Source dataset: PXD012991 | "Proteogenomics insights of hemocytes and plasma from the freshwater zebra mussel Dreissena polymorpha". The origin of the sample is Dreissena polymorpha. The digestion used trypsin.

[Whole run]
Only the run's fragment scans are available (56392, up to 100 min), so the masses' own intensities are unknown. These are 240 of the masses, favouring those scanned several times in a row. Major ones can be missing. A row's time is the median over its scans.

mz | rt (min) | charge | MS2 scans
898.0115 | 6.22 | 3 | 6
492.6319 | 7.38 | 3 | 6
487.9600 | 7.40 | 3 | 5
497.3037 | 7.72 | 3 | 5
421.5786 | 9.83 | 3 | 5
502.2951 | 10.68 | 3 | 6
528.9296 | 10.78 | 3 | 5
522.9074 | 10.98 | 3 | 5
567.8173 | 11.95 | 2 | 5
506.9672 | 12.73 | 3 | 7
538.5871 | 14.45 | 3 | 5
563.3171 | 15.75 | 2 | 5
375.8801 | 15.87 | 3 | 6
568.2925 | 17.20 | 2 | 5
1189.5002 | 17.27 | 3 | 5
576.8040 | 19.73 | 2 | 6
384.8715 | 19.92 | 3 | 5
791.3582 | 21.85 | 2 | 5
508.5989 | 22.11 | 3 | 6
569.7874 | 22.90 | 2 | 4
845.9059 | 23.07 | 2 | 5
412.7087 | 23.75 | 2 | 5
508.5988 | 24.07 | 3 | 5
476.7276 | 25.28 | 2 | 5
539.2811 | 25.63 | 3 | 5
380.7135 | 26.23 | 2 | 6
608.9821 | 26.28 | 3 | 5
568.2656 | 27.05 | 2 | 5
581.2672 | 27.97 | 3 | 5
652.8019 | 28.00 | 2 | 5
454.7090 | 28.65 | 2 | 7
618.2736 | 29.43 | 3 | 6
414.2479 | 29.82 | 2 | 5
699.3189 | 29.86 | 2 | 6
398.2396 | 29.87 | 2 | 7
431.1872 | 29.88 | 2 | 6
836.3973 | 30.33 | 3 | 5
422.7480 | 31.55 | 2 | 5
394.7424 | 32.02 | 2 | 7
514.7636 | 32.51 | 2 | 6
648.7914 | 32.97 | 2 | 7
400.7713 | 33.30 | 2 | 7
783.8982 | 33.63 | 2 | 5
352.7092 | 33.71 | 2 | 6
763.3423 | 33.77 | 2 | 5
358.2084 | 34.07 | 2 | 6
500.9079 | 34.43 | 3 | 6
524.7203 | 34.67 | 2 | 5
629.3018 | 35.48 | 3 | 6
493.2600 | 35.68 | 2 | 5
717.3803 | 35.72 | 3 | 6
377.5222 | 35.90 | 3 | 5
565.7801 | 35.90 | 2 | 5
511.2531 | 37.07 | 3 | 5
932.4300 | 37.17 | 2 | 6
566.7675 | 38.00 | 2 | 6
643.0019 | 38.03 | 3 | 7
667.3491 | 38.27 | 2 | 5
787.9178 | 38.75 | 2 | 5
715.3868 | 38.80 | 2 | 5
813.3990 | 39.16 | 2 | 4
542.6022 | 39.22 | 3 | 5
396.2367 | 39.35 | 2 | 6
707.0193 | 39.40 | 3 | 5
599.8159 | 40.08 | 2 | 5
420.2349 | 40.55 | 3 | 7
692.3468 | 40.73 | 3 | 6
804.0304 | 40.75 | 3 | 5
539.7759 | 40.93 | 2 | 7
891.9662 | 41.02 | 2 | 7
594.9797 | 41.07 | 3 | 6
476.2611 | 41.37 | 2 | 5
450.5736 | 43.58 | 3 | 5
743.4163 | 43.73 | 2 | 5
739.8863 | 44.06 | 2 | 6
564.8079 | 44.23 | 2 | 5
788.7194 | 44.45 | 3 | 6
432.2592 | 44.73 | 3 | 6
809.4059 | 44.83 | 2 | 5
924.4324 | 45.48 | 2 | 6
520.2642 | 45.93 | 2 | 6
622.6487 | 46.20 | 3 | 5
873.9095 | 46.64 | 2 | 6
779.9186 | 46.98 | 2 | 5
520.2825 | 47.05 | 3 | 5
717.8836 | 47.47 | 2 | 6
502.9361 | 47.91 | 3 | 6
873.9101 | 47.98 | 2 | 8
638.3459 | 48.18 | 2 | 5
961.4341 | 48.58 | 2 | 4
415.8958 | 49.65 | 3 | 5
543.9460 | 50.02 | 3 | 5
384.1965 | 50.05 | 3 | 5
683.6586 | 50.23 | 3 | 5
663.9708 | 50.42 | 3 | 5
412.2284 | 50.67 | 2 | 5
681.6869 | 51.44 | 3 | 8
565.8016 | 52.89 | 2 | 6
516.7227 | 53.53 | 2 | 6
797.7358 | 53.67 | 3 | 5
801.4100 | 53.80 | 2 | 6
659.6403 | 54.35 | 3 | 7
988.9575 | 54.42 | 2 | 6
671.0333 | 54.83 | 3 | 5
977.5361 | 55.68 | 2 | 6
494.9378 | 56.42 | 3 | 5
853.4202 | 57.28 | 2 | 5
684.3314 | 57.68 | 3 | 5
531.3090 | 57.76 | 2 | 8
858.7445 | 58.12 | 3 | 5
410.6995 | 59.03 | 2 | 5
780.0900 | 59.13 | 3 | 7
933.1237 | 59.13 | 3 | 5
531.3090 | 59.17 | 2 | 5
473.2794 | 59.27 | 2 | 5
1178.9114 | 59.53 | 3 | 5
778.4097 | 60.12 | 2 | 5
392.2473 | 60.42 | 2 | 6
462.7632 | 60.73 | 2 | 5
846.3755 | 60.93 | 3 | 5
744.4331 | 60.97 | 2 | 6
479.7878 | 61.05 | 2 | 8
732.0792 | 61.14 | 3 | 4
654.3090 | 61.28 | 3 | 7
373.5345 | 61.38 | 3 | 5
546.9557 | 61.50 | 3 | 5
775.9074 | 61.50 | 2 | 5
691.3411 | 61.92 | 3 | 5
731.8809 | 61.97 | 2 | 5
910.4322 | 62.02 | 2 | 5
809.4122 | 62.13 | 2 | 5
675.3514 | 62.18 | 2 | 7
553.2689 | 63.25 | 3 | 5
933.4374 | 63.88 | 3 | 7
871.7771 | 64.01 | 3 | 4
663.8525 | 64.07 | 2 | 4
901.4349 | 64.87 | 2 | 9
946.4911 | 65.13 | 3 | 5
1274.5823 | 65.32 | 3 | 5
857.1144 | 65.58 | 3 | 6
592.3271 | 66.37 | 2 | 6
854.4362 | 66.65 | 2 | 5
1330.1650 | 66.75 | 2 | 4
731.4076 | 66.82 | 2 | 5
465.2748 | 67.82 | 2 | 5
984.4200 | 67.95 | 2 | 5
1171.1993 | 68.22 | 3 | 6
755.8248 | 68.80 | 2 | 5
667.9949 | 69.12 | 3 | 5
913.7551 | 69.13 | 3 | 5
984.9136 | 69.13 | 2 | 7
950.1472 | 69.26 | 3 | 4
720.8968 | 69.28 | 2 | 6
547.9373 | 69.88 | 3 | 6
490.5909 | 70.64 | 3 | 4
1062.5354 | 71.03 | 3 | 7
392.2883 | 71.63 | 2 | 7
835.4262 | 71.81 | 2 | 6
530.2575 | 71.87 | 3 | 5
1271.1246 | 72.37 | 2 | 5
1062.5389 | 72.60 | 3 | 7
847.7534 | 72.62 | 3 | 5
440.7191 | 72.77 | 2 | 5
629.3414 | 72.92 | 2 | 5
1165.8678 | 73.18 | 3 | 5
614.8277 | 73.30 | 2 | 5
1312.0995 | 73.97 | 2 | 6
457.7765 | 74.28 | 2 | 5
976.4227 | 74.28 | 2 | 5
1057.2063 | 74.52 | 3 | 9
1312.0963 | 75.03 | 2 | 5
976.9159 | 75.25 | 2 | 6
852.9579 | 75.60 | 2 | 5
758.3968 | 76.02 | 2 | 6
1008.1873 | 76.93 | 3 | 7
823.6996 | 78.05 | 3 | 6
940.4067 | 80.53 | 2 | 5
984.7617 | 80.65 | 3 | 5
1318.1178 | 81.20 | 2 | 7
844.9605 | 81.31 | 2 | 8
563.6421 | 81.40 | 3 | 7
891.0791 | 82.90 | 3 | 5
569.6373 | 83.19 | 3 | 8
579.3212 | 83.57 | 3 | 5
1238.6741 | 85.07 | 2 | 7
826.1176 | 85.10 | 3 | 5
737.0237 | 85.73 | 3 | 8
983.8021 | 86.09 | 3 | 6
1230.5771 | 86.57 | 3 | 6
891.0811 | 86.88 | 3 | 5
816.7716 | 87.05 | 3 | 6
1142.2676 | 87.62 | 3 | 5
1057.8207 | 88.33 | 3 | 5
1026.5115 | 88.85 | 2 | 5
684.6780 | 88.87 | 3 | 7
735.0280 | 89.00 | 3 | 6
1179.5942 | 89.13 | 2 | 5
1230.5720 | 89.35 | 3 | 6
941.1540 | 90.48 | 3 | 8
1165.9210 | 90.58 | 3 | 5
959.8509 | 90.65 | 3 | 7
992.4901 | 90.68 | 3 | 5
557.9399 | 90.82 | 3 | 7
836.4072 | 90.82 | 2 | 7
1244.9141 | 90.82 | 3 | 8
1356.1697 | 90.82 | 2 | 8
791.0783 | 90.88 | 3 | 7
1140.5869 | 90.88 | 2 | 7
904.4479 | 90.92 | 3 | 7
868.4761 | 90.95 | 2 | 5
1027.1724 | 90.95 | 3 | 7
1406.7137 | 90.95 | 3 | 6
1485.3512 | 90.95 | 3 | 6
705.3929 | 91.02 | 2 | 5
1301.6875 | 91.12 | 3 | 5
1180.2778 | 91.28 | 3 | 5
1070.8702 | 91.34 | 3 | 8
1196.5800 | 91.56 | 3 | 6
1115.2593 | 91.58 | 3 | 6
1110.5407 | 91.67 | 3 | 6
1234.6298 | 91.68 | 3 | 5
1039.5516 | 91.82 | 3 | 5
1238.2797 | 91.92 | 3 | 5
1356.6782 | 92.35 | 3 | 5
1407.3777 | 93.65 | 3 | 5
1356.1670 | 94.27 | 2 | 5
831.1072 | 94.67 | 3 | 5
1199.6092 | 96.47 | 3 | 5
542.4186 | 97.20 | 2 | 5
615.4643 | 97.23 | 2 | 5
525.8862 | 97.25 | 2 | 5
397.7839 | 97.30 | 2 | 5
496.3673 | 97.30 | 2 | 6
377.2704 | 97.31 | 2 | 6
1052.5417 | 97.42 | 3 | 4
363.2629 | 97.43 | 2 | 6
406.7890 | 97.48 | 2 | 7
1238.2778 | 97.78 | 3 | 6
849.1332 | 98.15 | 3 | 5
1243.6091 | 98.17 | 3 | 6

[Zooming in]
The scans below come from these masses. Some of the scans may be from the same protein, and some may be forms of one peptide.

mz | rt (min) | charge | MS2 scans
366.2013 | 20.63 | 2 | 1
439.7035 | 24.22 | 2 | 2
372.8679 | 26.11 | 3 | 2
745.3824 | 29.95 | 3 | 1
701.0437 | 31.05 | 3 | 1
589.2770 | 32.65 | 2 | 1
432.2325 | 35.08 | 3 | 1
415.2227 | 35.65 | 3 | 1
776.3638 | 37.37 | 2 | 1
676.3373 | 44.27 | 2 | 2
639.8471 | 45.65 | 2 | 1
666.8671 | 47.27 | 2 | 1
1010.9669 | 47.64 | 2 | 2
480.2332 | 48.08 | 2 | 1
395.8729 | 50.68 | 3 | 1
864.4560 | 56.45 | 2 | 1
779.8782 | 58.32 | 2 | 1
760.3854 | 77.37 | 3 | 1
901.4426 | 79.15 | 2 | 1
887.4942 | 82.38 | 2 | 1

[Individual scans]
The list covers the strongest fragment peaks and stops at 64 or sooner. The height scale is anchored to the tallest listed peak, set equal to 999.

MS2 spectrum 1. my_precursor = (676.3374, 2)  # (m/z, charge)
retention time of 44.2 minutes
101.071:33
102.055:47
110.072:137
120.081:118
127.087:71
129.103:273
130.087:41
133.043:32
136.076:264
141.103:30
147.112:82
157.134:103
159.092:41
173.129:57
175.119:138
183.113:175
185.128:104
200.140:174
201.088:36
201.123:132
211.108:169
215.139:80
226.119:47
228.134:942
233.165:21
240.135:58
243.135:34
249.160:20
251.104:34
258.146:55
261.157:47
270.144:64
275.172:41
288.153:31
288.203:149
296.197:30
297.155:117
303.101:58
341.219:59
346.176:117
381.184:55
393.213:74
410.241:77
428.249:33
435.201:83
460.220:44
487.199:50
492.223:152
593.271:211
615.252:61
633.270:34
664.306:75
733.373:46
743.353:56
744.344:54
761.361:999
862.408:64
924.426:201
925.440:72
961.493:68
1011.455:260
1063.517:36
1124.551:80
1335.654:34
Peak assignments: 147.112 [y1 +K] | 275.172 [y2 +Q] | 435.201 [y3 +C(+57.02)] | 492.223 [y4 +G] | 593.271 [y5 +T] | 664.306 [y6 +A] | 761.361 [y7 +P] | 381.184 [y7++] | 924.426 [y8 +Y] | 1011.455 [y9 +S] | 1124.551 [y10 +I] | 228.134 [b2 +LN] | 341.219 [b3 +I] | 428.249 [b4 +S] | 129.103 [y1-H2O] | 130.087 [y1-NH3] | 258.146 [y2-NH3] | 743.353 [y7-H2O] | 744.344 [y7-NH3] | 211.108 [b2-NH3] | 410.241 [b4-H2O] | 200.140 [a2] | 173.129 [internal IS-CO] | 183.113 [internal IS-H2O] | 201.123 [internal IS] | 251.104 [internal SY] | 270.144 [internal PAT] | 487.199 [internal PATGC(+57.02)] | 615.252 [internal PATGC(+57.02)Q] | 101.071 [imm(Q)] | 133.043 [imm(C(cam))] | 136.076 [imm(Y)]
Leading candidate: LNISYPATGC(+57.02)QK
Match probability: 99%
Could also be: n/a
Source protein: 40S ribosomal protein S6 (DPMN_110450, A0A9D4KD07)

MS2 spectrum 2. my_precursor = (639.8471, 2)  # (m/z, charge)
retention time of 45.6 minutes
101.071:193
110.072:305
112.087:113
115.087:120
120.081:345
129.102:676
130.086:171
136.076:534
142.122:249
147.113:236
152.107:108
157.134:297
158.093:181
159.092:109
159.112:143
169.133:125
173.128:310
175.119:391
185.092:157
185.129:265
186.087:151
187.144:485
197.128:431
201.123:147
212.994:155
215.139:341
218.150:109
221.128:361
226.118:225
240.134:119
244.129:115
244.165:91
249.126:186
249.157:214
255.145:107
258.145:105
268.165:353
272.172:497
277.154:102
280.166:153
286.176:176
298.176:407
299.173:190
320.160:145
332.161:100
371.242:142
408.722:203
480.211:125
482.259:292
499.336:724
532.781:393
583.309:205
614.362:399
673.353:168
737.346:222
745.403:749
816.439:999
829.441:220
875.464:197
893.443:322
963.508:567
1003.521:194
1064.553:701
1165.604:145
Peak assignments: 175.119 [y1 +R] | 272.172 [y2 +P] | 371.242 [y3 +V] | 499.336 [y4 +K] | 614.362 [y5 +D] | 745.403 [y6 +M] | 816.439 [y7 +A] | 408.722 [y7++] | 963.508 [y8 +F] | 482.259 [y8++] | 1064.553 [y9 +T] | 532.781 [y9++] | 1165.604 [y10 +T] | 583.309 [y10++] | 215.139 [b2 +LT] | 158.093 [y1-NH3] | 255.145 [y2-NH3] | 299.173 [y5-NH3++] | 197.128 [b2-H2O] | 298.176 [b3-H2O] | 187.144 [a2] | 221.128 [internal TF-CO] | 244.129 [internal DK] | 249.126 [internal TF] | 320.160 [internal TFA] | 112.087 [imm(R-NH3)] | 120.081 [imm(F)]
Leading candidate: LTTFAMDKVPR
Match probability: 99%
Could also be: n/a
Source protein: proton-translocating NAD(P)(+) transhydrogenase (DPMN_021025, A0A9D4NLI1)

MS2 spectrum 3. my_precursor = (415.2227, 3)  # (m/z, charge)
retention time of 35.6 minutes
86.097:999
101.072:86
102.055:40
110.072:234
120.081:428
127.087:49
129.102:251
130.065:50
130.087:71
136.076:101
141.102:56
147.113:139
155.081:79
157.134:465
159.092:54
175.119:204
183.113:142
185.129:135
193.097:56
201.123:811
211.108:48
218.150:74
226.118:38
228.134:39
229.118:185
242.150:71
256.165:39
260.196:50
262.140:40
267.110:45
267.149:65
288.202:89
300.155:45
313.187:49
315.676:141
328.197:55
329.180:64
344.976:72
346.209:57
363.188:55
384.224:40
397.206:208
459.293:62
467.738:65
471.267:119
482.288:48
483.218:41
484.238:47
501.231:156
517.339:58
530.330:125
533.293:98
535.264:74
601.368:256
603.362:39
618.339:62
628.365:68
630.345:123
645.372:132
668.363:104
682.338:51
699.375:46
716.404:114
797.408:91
Peak assignments: 147.113 [y1 +K] | 262.140 [y2 +D] | 363.188 [y3 +T] | 533.293 [y5 +GL] | 267.149 [y5++] | 630.345 [y6 +P] | 315.676 [y6++] | 501.231 [b5] | 129.102 [y1-H2O] | 130.087 [y1-NH3] | 483.218 [b5-H2O] | 300.155 [internal GEI] | 397.206 [internal GEIP] | 484.238 [internal PGLTD] | 86.097 [imm(L/I)] | 102.055 [imm(E)]
Leading candidate: KGEGEIPGLTDK
Match probability: 99%
Could also be: n/a
Source protein: 40S ribosomal protein S6 (DPMN_110450, A0A9D4KD07)

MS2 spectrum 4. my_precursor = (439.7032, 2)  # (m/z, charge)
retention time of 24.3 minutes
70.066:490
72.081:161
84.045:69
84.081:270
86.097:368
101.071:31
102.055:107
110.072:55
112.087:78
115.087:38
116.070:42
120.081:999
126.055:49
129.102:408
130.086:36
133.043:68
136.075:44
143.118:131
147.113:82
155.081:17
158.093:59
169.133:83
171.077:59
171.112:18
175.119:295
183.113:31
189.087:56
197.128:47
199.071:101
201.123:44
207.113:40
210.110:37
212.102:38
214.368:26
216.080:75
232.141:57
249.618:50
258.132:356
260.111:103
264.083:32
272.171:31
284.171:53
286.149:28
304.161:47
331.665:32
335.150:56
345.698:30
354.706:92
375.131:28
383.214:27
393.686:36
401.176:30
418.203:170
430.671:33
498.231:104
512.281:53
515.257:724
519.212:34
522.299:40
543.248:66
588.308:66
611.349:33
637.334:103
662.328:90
Peak assignments: 175.119 [y1 +R] | 304.161 [y2 +E] | 418.203 [y3 +N] | 515.257 [y4 +P] | 258.132 [y4++] | 662.328 [y5 +F] | 331.665 [y5++] | 158.093 [y1-NH3] | 286.149 [y2-H2O] | 401.176 [y3-NH3] | 498.231 [y4-NH3] | 249.618 [y4-NH3++] | 199.071 [b2-H2O] | 102.055 [a1] | 189.087 [a2] | 212.102 [internal PN] | 70.066 [imm(P)] | 84.045 [imm(E-H2O)] | 112.087 [imm(R-NH3)] | 120.081 [imm(F)]
Leading candidate: ESFPNER
Match probability: 98%
Could also be: n/a
Source protein: proton-translocating NAD(P)(+) transhydrogenase (DPMN_021025, A0A9D4NLI1)

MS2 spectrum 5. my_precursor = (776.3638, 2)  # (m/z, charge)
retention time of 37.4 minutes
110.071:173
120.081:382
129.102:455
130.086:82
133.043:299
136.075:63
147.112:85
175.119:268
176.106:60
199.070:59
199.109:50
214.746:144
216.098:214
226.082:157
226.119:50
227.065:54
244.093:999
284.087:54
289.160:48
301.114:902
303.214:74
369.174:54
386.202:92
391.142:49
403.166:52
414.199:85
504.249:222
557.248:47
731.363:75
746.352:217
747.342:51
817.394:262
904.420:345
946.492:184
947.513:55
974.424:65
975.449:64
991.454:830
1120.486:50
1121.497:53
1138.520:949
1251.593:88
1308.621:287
Peak assignments: 175.119 [y1 +R] | 289.160 [y2 +N] | 504.249 [y4 +SQ] | 746.352 [y6 +NQ] | 817.394 [y7 +A] | 904.420 [y8 +S] | 991.454 [y9 +S] | 1138.520 [y10 +F] | 1251.593 [y11 +L] | 1308.621 [y12 +G] | 244.093 [b2 +NE] | 301.114 [b3 +G] | 414.199 [b4 +L] | 974.424 [y9-NH3] | 1121.497 [y10-NH3] | 226.082 [b2-H2O] | 227.065 [b2-NH3] | 284.087 [b3-NH3] | 216.098 [a2] | 386.202 [a4] | 120.081 [imm(F)]
Leading candidate: NEGLFSSANQSQNR
Match probability: 99%
Could also be: n/a
Source protein: peptidylprolyl isomerase (DPMN_150611, A0A9D4FI06)

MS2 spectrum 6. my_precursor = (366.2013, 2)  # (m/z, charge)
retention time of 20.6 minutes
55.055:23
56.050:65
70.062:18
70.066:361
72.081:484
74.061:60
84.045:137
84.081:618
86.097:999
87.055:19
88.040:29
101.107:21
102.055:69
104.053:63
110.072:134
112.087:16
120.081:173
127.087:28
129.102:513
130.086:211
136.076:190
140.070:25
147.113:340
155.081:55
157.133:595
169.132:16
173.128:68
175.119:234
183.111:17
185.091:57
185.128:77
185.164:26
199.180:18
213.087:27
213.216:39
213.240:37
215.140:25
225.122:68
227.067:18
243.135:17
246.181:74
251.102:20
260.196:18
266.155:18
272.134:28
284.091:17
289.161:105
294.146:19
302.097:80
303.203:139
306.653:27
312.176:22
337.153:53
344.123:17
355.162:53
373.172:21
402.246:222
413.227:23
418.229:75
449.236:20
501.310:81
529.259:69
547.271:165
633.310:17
Peak assignments: 147.113 [y1 +K] | 246.181 [y2 +V] | 303.203 [y3 +G] | 418.229 [y4 +D] | 547.271 [y5 +E] | 185.128 [b2 +AL] | 129.102 [y1-H2O] | 130.086 [y1-NH3] | 529.259 [y5-H2O] | 157.133 [a2] | 215.140 [internal LE-CO] | 225.122 [internal LE-H2O] | 243.135 [internal LE] | 302.097 [internal EDG] | 72.081 [imm(V)] | 84.045 [imm(E-H2O)] | 84.081 [imm(K-NH3)] | 86.097 [imm(L/I)] | 88.040 [imm(D)] | 101.107 [imm(K)] | 102.055 [imm(E)]
Leading candidate: ALEDGVK
Match probability: 98%
Could also be: n/a
Source protein: Tetraspanin (DPMN_049050, A0A9D4K2K8)

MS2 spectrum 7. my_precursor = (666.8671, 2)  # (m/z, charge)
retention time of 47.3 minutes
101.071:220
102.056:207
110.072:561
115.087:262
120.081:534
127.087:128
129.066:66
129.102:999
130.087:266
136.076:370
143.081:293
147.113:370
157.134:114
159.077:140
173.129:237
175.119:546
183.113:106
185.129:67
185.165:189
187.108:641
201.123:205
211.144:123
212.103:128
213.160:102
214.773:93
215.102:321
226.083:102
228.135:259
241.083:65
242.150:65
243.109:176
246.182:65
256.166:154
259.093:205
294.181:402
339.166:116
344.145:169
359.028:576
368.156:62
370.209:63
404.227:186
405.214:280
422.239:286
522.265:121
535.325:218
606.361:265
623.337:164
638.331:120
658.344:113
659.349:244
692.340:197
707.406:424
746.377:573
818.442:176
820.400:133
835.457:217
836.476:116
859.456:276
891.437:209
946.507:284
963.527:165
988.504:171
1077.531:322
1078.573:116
Peak assignments: 147.113 [y1 +K] | 294.181 [y2 +F] | 422.239 [y3 +Q] | 535.325 [y4 +I] | 606.361 [y5 +A] | 707.406 [y6 +T] | 835.457 [y7 +Q] | 963.527 [y8 +Q] | 143.081 [b2 +AA] | 256.166 [b3 +L] | 370.209 [b4 +N] | 129.102 [y1-H2O] | 130.087 [y1-NH3] | 404.227 [y3-H2O] | 405.214 [y3-NH3] | 818.442 [y7-NH3] | 946.507 [y8-NH3] | 115.087 [a2] | 101.071 [imm(Q)] | 120.081 [imm(F)]
Leading candidate: AALNQQTAIQFK
Match probability: 99%
Could also be: n/a
Source protein: Golgi resident protein GCP60 (DPMN_088531, A0A9D4KU88)

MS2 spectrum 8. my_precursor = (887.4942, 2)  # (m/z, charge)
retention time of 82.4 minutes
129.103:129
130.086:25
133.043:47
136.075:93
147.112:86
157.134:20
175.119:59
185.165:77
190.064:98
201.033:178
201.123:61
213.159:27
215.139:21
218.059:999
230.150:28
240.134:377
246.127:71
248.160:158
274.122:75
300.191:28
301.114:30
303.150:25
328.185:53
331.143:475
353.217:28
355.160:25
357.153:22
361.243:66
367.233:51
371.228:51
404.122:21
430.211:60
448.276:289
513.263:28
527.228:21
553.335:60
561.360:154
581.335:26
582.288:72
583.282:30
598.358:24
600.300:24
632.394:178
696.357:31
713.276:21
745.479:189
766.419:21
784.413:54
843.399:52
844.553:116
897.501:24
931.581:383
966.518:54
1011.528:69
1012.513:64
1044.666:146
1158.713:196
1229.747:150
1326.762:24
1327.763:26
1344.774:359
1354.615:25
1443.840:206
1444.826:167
Peak assignments: 147.112 [y1 +K] | 248.160 [y2 +T] | 361.243 [y3 +I] | 448.276 [y4 +S] | 561.360 [y5 +L] | 632.394 [y6 +A] | 745.479 [y7 +L] | 844.553 [y8 +V] | 931.581 [y9 +S] | 1044.666 [y10 +L] | 1158.713 [y11 +N] | 1229.747 [y12 +A] | 1344.774 [y13 +D] | 1443.840 [y14 +V] | 218.059 [b2 +GC(+57.02)] | 331.143 [b3 +I] | 430.211 [b4 +V] | 843.399 [b8] | 129.103 [y1-H2O] | 130.086 [y1-NH3] | 230.150 [y2-H2O] | 1326.762 [y13-H2O] | 527.228 [b5-H2O] | 190.064 [a2] | 303.150 [a3] | 185.165 [internal IV-CO] | 201.123 [internal LS] | 213.159 [internal IV] | 215.139 [internal IT] | 246.127 [internal C(+57.02)I-CO] | 274.122 [internal C(+57.02)I] | 300.191 [internal LSV] | 301.114 [internal DAN] | 328.185 [internal IVD] | 371.228 [internal SVLA] | 133.043 [imm(C(cam))] | 1327.763 [y13-H2O M+1]
Leading candidate: GC(+57.02)IVDANLSVLALSITK
Match probability: 99%
Could also be: n/a
Source protein: 40S ribosomal protein S6 (DPMN_110450, A0A9D4KD07)

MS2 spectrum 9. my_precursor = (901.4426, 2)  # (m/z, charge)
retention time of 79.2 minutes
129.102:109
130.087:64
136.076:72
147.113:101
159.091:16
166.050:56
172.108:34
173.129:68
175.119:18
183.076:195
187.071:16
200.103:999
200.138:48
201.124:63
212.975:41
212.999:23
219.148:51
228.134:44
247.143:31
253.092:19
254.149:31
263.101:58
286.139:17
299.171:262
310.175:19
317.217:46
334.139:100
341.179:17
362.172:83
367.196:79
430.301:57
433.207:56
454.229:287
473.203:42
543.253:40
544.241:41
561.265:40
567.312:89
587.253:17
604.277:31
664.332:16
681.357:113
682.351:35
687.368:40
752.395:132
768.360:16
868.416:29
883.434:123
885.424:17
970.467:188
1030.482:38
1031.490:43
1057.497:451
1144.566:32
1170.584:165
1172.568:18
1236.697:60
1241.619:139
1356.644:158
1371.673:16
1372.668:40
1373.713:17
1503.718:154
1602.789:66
Peak assignments: 147.113 [y1 +K] | 310.175 [y2 +Y] | 367.196 [y3 +G] | 454.229 [y4 +S] | 567.312 [y5 +I] | 681.357 [y6 +N] | 752.395 [y7 +A] | 883.434 [y8 +M] | 970.467 [y9 +S] | 1057.497 [y10 +S] | 1170.584 [y11 +L] | 1241.619 [y12 +A] | 1356.644 [y13 +D] | 1503.718 [y14 +F] | 1602.789 [y15 +V] | 200.103 [b2 +AQ] | 299.171 [b3 +V] | 561.265 [b5 +FD] | 129.102 [y1-H2O] | 130.087 [y1-NH3] | 664.332 [y6-NH3] | 183.076 [b2-NH3] | 543.253 [b5-H2O] | 544.241 [b5-NH3] | 172.108 [a2] | 173.129 [internal LS-CO] | 187.071 [internal DA] | 200.138 [internal QV-CO] | 201.124 [internal LS] | 219.148 [internal VF-CO] | 228.134 [internal QV] | 247.143 [internal VF] | 263.101 [internal FD] | 334.139 [internal FDA] | 362.172 [internal VFD] | 433.207 [internal VFDA] | 136.076 [imm(Y)]
Leading candidate: AQVFDALSSMANISGYK
Match probability: 99%
Could also be: n/a
Source protein: proton-translocating NAD(P)(+) transhydrogenase (DPMN_021025, A0A9D4NLI1)

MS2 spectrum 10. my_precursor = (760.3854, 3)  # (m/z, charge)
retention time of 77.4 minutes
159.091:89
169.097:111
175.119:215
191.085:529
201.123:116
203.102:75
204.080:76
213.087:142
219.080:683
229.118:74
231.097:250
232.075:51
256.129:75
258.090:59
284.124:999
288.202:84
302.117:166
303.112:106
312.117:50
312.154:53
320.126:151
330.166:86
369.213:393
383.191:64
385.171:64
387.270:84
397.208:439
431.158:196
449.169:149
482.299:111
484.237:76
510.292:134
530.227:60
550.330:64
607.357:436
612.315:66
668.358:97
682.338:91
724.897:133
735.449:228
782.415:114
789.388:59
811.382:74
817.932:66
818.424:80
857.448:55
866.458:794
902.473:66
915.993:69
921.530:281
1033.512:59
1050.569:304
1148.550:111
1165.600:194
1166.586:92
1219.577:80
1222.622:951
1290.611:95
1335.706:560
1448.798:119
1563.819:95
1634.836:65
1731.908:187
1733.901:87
Peak assignments: 175.119 [y1 +R] | 288.202 [y2 +L] | 387.270 [y3 +V] | 550.330 [y4 +Y] | 607.357 [y5 +G] | 735.449 [y6 +K] | 921.530 [y7 +W] | 1050.569 [y8 +E] | 1165.600 [y9 +D] | 1222.622 [y10 +G] | 1335.706 [y11 +L] | 668.358 [y11++] | 1448.798 [y12 +I] | 724.897 [y12++] | 1563.819 [y13 +D] | 782.415 [y13++] | 1634.836 [y14 +A] | 817.932 [y14++] | 1731.908 [y15 +P] | 866.458 [y15++] | 915.993 [y16++ +V] | 219.080 [b2 +M(+15.99)A] | 320.126 [b3 +T] | 449.169 [b4 +E] | 857.448 [y15-H2O++] | 256.129 [b3-CH4SO] | 302.117 [b3-H2O] | 385.171 [b4-CH4SO] | 431.158 [b4-H2O] | 484.237 [b5-CH4SO] | 530.227 [b5-H2O] | 191.085 [a2] | 169.097 [internal PA] | 201.123 [internal EV-CO] | 203.102 [internal TE-CO] | 213.087 [internal TE-H2O] | 229.118 [internal EV] | 231.097 [internal TE] | 284.124 [internal PAD] | 312.154 [internal TEV-H2O] | 330.166 [internal TEV] | 383.191 [internal VPAD] | 397.208 [internal EVPA] | 510.292 [internal PADIL] | 159.091 [imm(W)]
Leading candidate: M(+15.99)ATEVPADILGDEWKGYVLR
Match probability: 99%
Could also be: n/a
Source protein: 40S ribosomal protein S6 (DPMN_110450, A0A9D4KD07)

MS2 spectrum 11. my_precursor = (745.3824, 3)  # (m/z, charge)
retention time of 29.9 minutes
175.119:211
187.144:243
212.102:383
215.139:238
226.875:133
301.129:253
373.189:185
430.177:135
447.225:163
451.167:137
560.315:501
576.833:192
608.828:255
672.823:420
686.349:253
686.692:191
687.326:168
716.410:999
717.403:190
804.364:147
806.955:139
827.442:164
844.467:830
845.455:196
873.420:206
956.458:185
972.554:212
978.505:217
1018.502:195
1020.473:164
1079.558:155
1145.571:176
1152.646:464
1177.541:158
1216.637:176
Peak assignments: 175.119 [y1 +R] | 447.225 [y4 +TNG] | 560.315 [y5 +L] | 716.410 [y7 +GV] | 844.467 [y8 +Q] | 972.554 [y9 +K] | 1216.637 [y11 +PM(+15.99)] | 608.828 [y11++] | 215.139 [b2 +IT] | 686.349 [b7] | 1018.502 [b10 +QGF] | 827.442 [y8-NH3] | 1152.646 [y11-CH4SO] | 687.326 [b13-NH3++] | 187.144 [a2] | 373.189 [internal PM(+15.99)K]
Leading candidate: ITGGNDKQGFPM(+15.99)KQGVLTNGR
Match probability: 90%
Could also be: n/a
Source protein: 40S ribosomal protein S6 (DPMN_110450, A0A9D4KD07)

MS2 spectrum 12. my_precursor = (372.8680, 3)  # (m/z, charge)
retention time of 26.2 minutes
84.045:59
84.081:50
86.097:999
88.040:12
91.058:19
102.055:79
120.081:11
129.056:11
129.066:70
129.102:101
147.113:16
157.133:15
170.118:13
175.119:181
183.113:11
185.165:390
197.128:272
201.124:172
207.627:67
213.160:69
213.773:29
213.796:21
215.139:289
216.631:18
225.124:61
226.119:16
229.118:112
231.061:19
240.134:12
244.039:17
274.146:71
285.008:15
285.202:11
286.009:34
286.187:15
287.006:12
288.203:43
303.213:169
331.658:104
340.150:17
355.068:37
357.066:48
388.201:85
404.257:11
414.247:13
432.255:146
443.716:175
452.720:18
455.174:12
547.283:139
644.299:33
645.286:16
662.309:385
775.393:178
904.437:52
Peak assignments: 175.119 [y1 +R] | 303.213 [y2 +K] | 432.255 [y3 +E] | 216.631 [y3++] | 547.283 [y4 +D] | 274.146 [y4++] | 662.309 [y5 +D] | 331.658 [y5++] | 775.393 [y6 +I] | 388.201 [y6++] | 904.437 [y7 +E] | 452.720 [y7++] | 213.160 [b2 +LV] | 285.202 [y2-H2O] | 286.187 [y2-NH3] | 414.247 [y3-H2O] | 207.627 [y3-H2O++] | 644.299 [y5-H2O] | 645.286 [y5-NH3] | 443.716 [y7-H2O++] | 185.165 [a2] | 201.124 [internal VE-CO] | 229.118 [internal VE] | 231.061 [internal DD] | 84.045 [imm(E-H2O)] | 84.081 [imm(K-NH3)] | 86.097 [imm(L/I)] | 88.040 [imm(D)] | 102.055 [imm(E)]
Leading candidate: LVEIDDEKR
Match probability: 99%
Could also be: n/a
Source protein: 40S ribosomal protein S6 (DPMN_110450, A0A9D4KD07)

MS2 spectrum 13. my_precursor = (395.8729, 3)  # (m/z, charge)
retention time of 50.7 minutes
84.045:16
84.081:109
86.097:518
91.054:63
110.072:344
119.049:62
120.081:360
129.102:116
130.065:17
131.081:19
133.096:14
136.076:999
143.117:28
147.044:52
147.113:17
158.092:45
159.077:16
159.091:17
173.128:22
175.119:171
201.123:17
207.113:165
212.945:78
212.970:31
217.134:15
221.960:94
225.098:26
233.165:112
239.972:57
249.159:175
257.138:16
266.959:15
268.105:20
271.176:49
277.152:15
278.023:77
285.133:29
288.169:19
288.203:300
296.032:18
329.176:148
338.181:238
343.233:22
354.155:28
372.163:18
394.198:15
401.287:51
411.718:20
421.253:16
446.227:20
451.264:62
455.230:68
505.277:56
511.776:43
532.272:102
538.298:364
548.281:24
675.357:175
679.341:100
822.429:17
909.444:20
Peak assignments: 175.119 [y1 +R] | 288.203 [y2 +L] | 451.264 [y3 +Y] | 538.298 [y4 +S] | 675.357 [y5 +H] | 338.181 [y5++] | 822.429 [y6 +F] | 411.718 [y6++] | 909.444 [y7 +S] | 455.230 [y7++] | 511.776 [y8++ +L] | 277.152 [b2 +YL] | 158.092 [y1-NH3] | 271.176 [y2-NH3] | 329.176 [y5-H2O++] | 446.227 [y7-H2O++] | 249.159 [a2] | 173.128 [internal LS-CO] | 201.123 [internal LS] | 225.098 [internal HS] | 257.138 [internal FH-CO] | 285.133 [internal FH] | 354.155 [internal SFH-H2O] | 372.163 [internal SFH] | 86.097 [imm(L/I)] | 110.072 [imm(H)] | 120.081 [imm(F)] | 136.076 [imm(Y)]
Leading candidate: YLSFHSYLR
Match probability: 99%
Could also be: n/a
Source protein: Nuclear protein localization protein 4 homolog (DPMN_026873, A0A9D4LU73)

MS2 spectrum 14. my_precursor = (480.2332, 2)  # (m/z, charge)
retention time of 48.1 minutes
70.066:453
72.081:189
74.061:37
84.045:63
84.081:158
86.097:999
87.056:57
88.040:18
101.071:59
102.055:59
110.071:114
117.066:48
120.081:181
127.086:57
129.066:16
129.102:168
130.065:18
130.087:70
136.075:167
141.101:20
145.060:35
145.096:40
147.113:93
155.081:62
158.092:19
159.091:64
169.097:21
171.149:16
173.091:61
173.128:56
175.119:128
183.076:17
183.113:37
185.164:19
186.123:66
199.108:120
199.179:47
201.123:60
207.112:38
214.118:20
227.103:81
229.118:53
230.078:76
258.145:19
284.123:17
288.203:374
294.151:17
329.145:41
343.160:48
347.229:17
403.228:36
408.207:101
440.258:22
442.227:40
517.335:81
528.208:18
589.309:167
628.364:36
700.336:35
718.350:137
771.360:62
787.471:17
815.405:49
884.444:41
Peak assignments: 175.119 [y1 +R] | 288.203 [y2 +L] | 403.228 [y3 +D] | 589.309 [y4 +W] | 718.350 [y5 +E] | 815.405 [y6 +P] | 408.207 [y6++] | 145.060 [b2 +SG] | 158.092 [y1-NH3] | 700.336 [y5-H2O] | 117.066 [a2] | 214.118 [a3] | 127.086 [internal GP-CO] | 155.081 [internal GP] | 199.108 [internal PE-CO] | 201.123 [internal DL-CO] | 227.103 [internal PE] | 229.118 [internal DL] | 284.123 [internal GPE] | 528.208 [internal PEWD] | 70.066 [imm(P)] | 84.045 [imm(E-H2O)] | 86.097 [imm(L/I)] | 88.040 [imm(D)] | 102.055 [imm(E)] | 159.091 [imm(W)]
Leading candidate: SGPEWDLR
Match probability: 99%
Could also be: n/a
Source protein: AB hydrolase-1 domain-containing protein (DPMN_146833, A0A9D4J029)

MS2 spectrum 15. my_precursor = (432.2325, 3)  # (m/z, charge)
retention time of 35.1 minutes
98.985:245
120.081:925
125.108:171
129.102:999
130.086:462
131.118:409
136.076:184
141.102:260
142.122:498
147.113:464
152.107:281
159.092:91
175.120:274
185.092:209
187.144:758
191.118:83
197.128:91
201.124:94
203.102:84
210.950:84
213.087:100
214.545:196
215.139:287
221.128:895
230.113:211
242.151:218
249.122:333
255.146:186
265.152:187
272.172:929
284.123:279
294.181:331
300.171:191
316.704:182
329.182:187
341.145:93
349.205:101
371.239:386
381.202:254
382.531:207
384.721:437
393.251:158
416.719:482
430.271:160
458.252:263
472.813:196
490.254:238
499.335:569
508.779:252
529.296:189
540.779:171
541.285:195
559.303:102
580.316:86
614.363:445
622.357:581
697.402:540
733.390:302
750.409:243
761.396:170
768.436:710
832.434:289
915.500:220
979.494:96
Against scan 2, this peptide measures about 16.00 Da heavier. The peaks in common include scan 2's b2, y1, y2, y3, y4 and y5. Shifted by that mass, divided by the ion's charge: that scan's y6 to 761.396, y7 to 832.434, y7++ to 416.719, y8 to 979.494, y8++ to 490.254.
Peak assignments: 175.120 [y1 +R] | 272.172 [y2 +P] | 371.239 [y3 +V] | 499.335 [y4 +K] | 614.363 [y5 +D] | 761.396 [y6 +M(+15.99)] | 381.202 [y6++] | 832.434 [y7 +A] | 416.719 [y7++] | 979.494 [y8 +F] | 490.254 [y8++] | 540.779 [y9++ +T] | 215.139 [b2 +LT] | 255.146 [y2-NH3] | 697.402 [y6-CH4SO] | 349.205 [y6-CH4SO++] | 768.436 [y7-CH4SO] | 384.721 [y7-CH4SO++] | 915.500 [y8-CH4SO] | 458.252 [y8-CH4SO++] | 508.779 [y9-CH4SO++] | 197.128 [b2-H2O] | 187.144 [a2] | 120.081 [imm(F)] | 541.285 [y9++ M+1]
Leading candidate: LTTFAM(+15.99)DKVPR
Match probability: 99%
Could also be: n/a
Source protein: proton-translocating NAD(P)(+) transhydrogenase (DPMN_021025, A0A9D4NLI1)

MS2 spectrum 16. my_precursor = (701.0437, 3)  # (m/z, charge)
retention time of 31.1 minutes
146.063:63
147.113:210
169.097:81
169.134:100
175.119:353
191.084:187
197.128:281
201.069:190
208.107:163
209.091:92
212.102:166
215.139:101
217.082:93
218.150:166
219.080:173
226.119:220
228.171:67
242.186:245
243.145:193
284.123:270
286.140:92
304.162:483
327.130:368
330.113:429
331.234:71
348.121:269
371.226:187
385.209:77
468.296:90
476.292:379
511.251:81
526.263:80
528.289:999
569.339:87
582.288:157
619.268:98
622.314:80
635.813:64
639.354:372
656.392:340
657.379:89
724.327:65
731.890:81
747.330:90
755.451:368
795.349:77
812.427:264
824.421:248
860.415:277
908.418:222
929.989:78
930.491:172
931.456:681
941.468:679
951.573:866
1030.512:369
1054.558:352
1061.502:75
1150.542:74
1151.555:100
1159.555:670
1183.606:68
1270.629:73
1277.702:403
Peak assignments: 175.119 [y1 +R] | 528.289 [y5] | 656.392 [y6 +K] | 755.451 [y7 +V] | 951.573 [y9 +PV] | 476.292 [y9++] | 1277.702 [y12 +PND] | 731.890 [y14++ +GQ] | 929.989 [y18++] | 243.145 [b2 +KN] | 526.263 [b5 +PAD] | 639.354 [b6 +L] | 824.421 [b8 +GQ] | 1150.542 [b11 +PND] | 226.119 [b2-NH3] | 622.314 [b6-NH3] | 284.123 [internal PAD] | 286.140 [internal DLG] | 327.130 [internal PND] | 582.288 [internal PADLGQ] | 930.491 [y18++ M+1] | 1151.555 [b11 M+1]
Leading candidate: KNPADLGQPNDPVVKPGAQR
Match probability: 90%
Could also be: n/a
Source protein: Protein-tyrosine sulfotransferase (DPMN_011252, A0A9D4S020)
Further peaks fit a co-eluting peptide: MSEIEDQTHLAK, charge 2, m/z 701.34; its peaks: 147.113 [y1] | 218.150 [y2] | 219.080 [b2] | 331.234 [y3] | 348.121 [b3] | 468.296 [y4] | 569.339 [y5] | 812.427 [y7] | 941.468 [y8] | 1054.558 [y9] | 1270.629 [y11]

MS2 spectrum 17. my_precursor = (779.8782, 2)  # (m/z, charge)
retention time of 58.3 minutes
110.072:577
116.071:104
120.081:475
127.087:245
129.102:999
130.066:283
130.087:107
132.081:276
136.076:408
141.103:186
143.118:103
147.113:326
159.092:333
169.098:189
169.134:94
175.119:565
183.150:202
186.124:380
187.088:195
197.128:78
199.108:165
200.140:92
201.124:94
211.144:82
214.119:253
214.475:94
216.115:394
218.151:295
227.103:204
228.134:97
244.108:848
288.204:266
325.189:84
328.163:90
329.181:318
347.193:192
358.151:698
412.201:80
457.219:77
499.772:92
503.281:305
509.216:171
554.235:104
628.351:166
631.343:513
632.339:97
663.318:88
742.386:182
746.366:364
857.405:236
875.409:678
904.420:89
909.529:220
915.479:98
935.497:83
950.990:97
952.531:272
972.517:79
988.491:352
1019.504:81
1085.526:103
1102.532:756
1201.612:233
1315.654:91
Peak assignments: 147.113 [y1 +K] | 218.151 [y2 +A] | 347.193 [y3 +E] | 503.281 [y5 +GV] | 631.343 [y7 +GA] | 746.366 [y8 +D] | 875.409 [y9 +E] | 988.491 [y10 +I] | 1102.532 [y11 +N] | 1201.612 [y12 +V] | 1315.654 [y13 +N] | 244.108 [b2 +GW] | 358.151 [b3 +N] | 457.219 [b4 +V] | 129.102 [y1-H2O] | 130.087 [y1-NH3] | 200.140 [y2-H2O] | 201.124 [y2-NH3] | 329.181 [y3-H2O] | 857.405 [y9-H2O] | 1085.526 [y11-NH3] | 554.235 [b5-NH3] | 216.115 [a2] | 186.124 [internal NV-CO] | 214.119 [internal NV] | 228.134 [internal NI] | 328.163 [internal NVN] | 159.092 [imm(W)]
Leading candidate: GWNVNIEDGAGVEAK
Match probability: 99%
Could also be: n/a
Source protein: proton-translocating NAD(P)(+) transhydrogenase (DPMN_021025, A0A9D4NLI1)

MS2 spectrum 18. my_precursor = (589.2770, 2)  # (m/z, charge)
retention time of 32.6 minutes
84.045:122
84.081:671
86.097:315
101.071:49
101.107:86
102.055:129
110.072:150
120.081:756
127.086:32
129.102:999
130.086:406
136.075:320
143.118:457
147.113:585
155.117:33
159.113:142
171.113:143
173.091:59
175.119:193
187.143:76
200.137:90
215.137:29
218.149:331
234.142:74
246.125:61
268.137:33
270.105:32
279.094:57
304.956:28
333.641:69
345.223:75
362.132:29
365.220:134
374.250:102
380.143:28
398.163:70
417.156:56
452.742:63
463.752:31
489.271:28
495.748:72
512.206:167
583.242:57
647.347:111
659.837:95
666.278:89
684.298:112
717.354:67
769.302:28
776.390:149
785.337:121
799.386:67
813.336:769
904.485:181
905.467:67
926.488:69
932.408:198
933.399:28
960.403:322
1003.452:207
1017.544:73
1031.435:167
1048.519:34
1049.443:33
Peak assignments: 147.113 [y1 +K] | 218.149 [y2 +A] | 365.220 [y3 +F] | 268.137 [b2 +(-17.03)-QR] | 512.206 [b4 +ED] | 583.242 [b5 +A] | 684.298 [b6 +T] | 813.336 [b7 +E] | 960.403 [b8 +F] | 1031.435 [b9 +A] | 129.102 [y1-H2O] | 130.086 [y1-NH3] | 200.137 [y2-H2O] | 1048.519 [y9-H2O] | 666.278 [b6-H2O] | 333.641 [b6-H2O++] | 398.163 [b7-H2O++] | 84.045 [a1] | 785.337 [a7] | 932.408 [a8] | 1003.452 [a9] | 173.091 [internal AT] | 84.081 [imm(K-NH3)] | 101.071 [imm(Q)] | 101.107 [imm(K)] | 102.055 [imm(E)] | 120.081 [imm(F)]
Leading candidate: (-17.03)-QREDATEFAK
Match probability: 99%
Could also be: n/a
Source protein: 40S ribosomal protein S6 (DPMN_110450, A0A9D4KD07)

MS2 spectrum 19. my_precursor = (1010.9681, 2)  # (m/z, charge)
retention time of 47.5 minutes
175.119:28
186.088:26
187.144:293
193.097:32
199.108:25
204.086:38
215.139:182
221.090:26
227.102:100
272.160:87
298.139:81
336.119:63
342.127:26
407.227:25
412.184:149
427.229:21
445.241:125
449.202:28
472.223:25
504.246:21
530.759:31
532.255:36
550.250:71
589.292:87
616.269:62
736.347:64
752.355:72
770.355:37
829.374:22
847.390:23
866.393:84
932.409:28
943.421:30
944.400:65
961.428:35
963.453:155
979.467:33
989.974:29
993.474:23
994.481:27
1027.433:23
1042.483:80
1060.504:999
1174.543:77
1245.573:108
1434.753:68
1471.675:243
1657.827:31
Peak assignments: 445.241 [y4] | 589.292 [y6 +GS] | 752.355 [y7 +Y] | 866.393 [y8 +N] | 963.453 [y9 +P] | 1060.504 [y10 +P] | 530.759 [y10++] | 1174.543 [y11 +N] | 1245.573 [y12 +A] | 1471.675 [y14 +PE] | 736.347 [y14++] | 215.139 [b2 +TL] | 272.160 [b3 +G] | 550.250 [b5 +YD] | 847.390 [b8 +PEA] | 961.428 [b9 +N] | 427.229 [y4-H2O] | 1042.483 [y10-H2O] | 829.374 [b8-H2O] | 943.421 [b9-H2O] | 944.400 [b9-NH3] | 187.144 [a2] | 186.088 [internal AN] | 193.097 [internal GY-CO] | 199.108 [internal PE-CO] | 221.090 [internal GY] | 227.102 [internal PE] | 298.139 [internal PEA] | 336.119 [internal GYD] | 342.127 [internal DPE] | 412.184 [internal PEAN] | 449.202 [internal LGYD] | 616.269 [internal PPNYGS]
Leading candidate: TLGYDPEANPPNYGSPNSK
Match probability: 99%
Could also be: n/a
Source protein: Protein-tyrosine sulfotransferase (DPMN_011252, A0A9D4S020)

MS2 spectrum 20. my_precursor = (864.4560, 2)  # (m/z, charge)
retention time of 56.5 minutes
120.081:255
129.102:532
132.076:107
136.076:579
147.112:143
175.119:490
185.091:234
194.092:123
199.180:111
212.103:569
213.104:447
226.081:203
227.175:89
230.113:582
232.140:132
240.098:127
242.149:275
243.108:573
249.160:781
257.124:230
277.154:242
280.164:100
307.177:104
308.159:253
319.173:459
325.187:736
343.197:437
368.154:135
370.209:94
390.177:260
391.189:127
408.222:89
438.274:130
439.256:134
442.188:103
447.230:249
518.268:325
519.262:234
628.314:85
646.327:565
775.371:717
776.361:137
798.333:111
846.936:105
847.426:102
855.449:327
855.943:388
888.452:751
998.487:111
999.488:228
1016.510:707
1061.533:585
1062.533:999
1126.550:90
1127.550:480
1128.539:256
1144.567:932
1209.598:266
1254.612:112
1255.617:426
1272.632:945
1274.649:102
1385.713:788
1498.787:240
Peak assignments: 175.119 [y1 +R] | 232.140 [y2 +G] | 319.173 [y3 +S] | 447.230 [y4 +Q] | 518.268 [y5 +A] | 646.327 [y6 +Q] | 775.371 [y7 +E] | 888.452 [y8 +L] | 1016.510 [y9 +Q] | 1144.567 [y10 +Q] | 1272.632 [y11 +Q] | 1385.713 [y12 +L] | 1498.787 [y13 +I] | 230.113 [b2 +QT] | 343.197 [b3 +I] | 628.314 [y6-H2O] | 999.488 [y9-NH3] | 1126.550 [y10-H2O] | 1127.550 [y10-NH3] | 1254.612 [y11-H2O] | 212.103 [b2-H2O] | 325.187 [b3-H2O] | 438.274 [b4-H2O] | 439.256 [b4-NH3] | 855.449 [p-H2O++] | 855.943 [p-NH3++] | 199.180 [internal IL-CO] | 227.175 [internal IL] | 242.149 [internal LQ] | 257.124 [internal QQ] | 370.209 [internal LQQ]
Leading candidate: QTILQQQLEQAQSGR
Match probability: 99%
Could also be: n/a
Source protein: peptidylprolyl isomerase (DPMN_150611, A0A9D4FI06)

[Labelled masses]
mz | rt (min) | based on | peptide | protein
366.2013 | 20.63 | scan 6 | ALEDGVK | Tetraspanin (A0A9D4K2K8)
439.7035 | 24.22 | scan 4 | ESFPNER | proton-translocating NAD(P)(+) transhydrogenase (A0A9D4NLI1)
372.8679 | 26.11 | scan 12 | LVEIDDEKR | 40S ribosomal protein S6 (A0A9D4KD07)
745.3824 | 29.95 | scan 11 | ITGGNDKQGFPM(+15.99)KQGVLTNGR | 40S ribosomal protein S6 (A0A9D4KD07)
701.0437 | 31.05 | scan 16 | KNPADLGQPNDPVVKPGAQR | Protein-tyrosine sulfotransferase (A0A9D4S020)
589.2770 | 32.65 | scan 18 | (-17.03)-QREDATEFAK | 40S ribosomal protein S6 (A0A9D4KD07)
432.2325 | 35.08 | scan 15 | LTTFAM(+15.99)DKVPR | proton-translocating NAD(P)(+) transhydrogenase (A0A9D4NLI1)
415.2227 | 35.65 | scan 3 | KGEGEIPGLTDK | 40S ribosomal protein S6 (A0A9D4KD07)
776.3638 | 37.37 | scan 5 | NEGLFSSANQSQNR | peptidylprolyl isomerase (A0A9D4FI06)
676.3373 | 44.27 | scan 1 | LNISYPATGC(+57.02)QK | 40S ribosomal protein S6 (A0A9D4KD07)
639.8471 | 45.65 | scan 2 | LTTFAMDKVPR | proton-translocating NAD(P)(+) transhydrogenase (A0A9D4NLI1)
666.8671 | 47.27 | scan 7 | AALNQQTAIQFK | Golgi resident protein GCP60 (A0A9D4KU88)
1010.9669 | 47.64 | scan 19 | TLGYDPEANPPNYGSPNSK | Protein-tyrosine sulfotransferase (A0A9D4S020)
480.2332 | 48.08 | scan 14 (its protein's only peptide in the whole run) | SGPEWDLR | AB hydrolase-1 domain-containing protein (A0A9D4J029) (rests on one peptide)
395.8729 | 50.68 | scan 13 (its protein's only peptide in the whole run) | YLSFHSYLR | Nuclear protein localization protein 4 homolog (A0A9D4LU73) (rests on one peptide)
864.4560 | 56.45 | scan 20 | QTILQQQLEQAQSGR | peptidylprolyl isomerase (A0A9D4FI06)
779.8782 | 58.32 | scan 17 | GWNVNIEDGAGVEAK | proton-translocating NAD(P)(+) transhydrogenase (A0A9D4NLI1)
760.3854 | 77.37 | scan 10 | M(+15.99)ATEVPADILGDEWKGYVLR | 40S ribosomal protein S6 (A0A9D4KD07)
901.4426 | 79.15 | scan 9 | AQVFDALSSMANISGYK | proton-translocating NAD(P)(+) transhydrogenase (A0A9D4NLI1)
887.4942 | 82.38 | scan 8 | GC(+57.02)IVDANLSVLALSITK | 40S ribosomal protein S6 (A0A9D4KD07)

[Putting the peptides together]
- Scans 1, 3, 8, 10, 11, 12 and 18: 7 peptides of 40S ribosomal protein S6 (DPMN_110450, A0A9D4KD07). These scans cover residues 3-23, 32-72, 99-127 and 203-212 of its 247 residues.
- Scans 2, 4, 9, 15 and 17: 4 peptides of proton-translocating NAD(P)(+) transhydrogenase (DPMN_021025, A0A9D4NLI1). These scans cover residues 62-68, 84-98, 164-174 and 178-194 of its 214 residues.
- Scans 5 and 20: 2 peptides of peptidylprolyl isomerase (DPMN_150611, A0A9D4FI06). These scans cover residues 598-611 and 882-896 of its 948 residues.
- Scans 16 and 19: 2 peptides of Protein-tyrosine sulfotransferase (DPMN_011252, A0A9D4S020). These scans cover residues 322-340 and 365-384 of its 392 residues.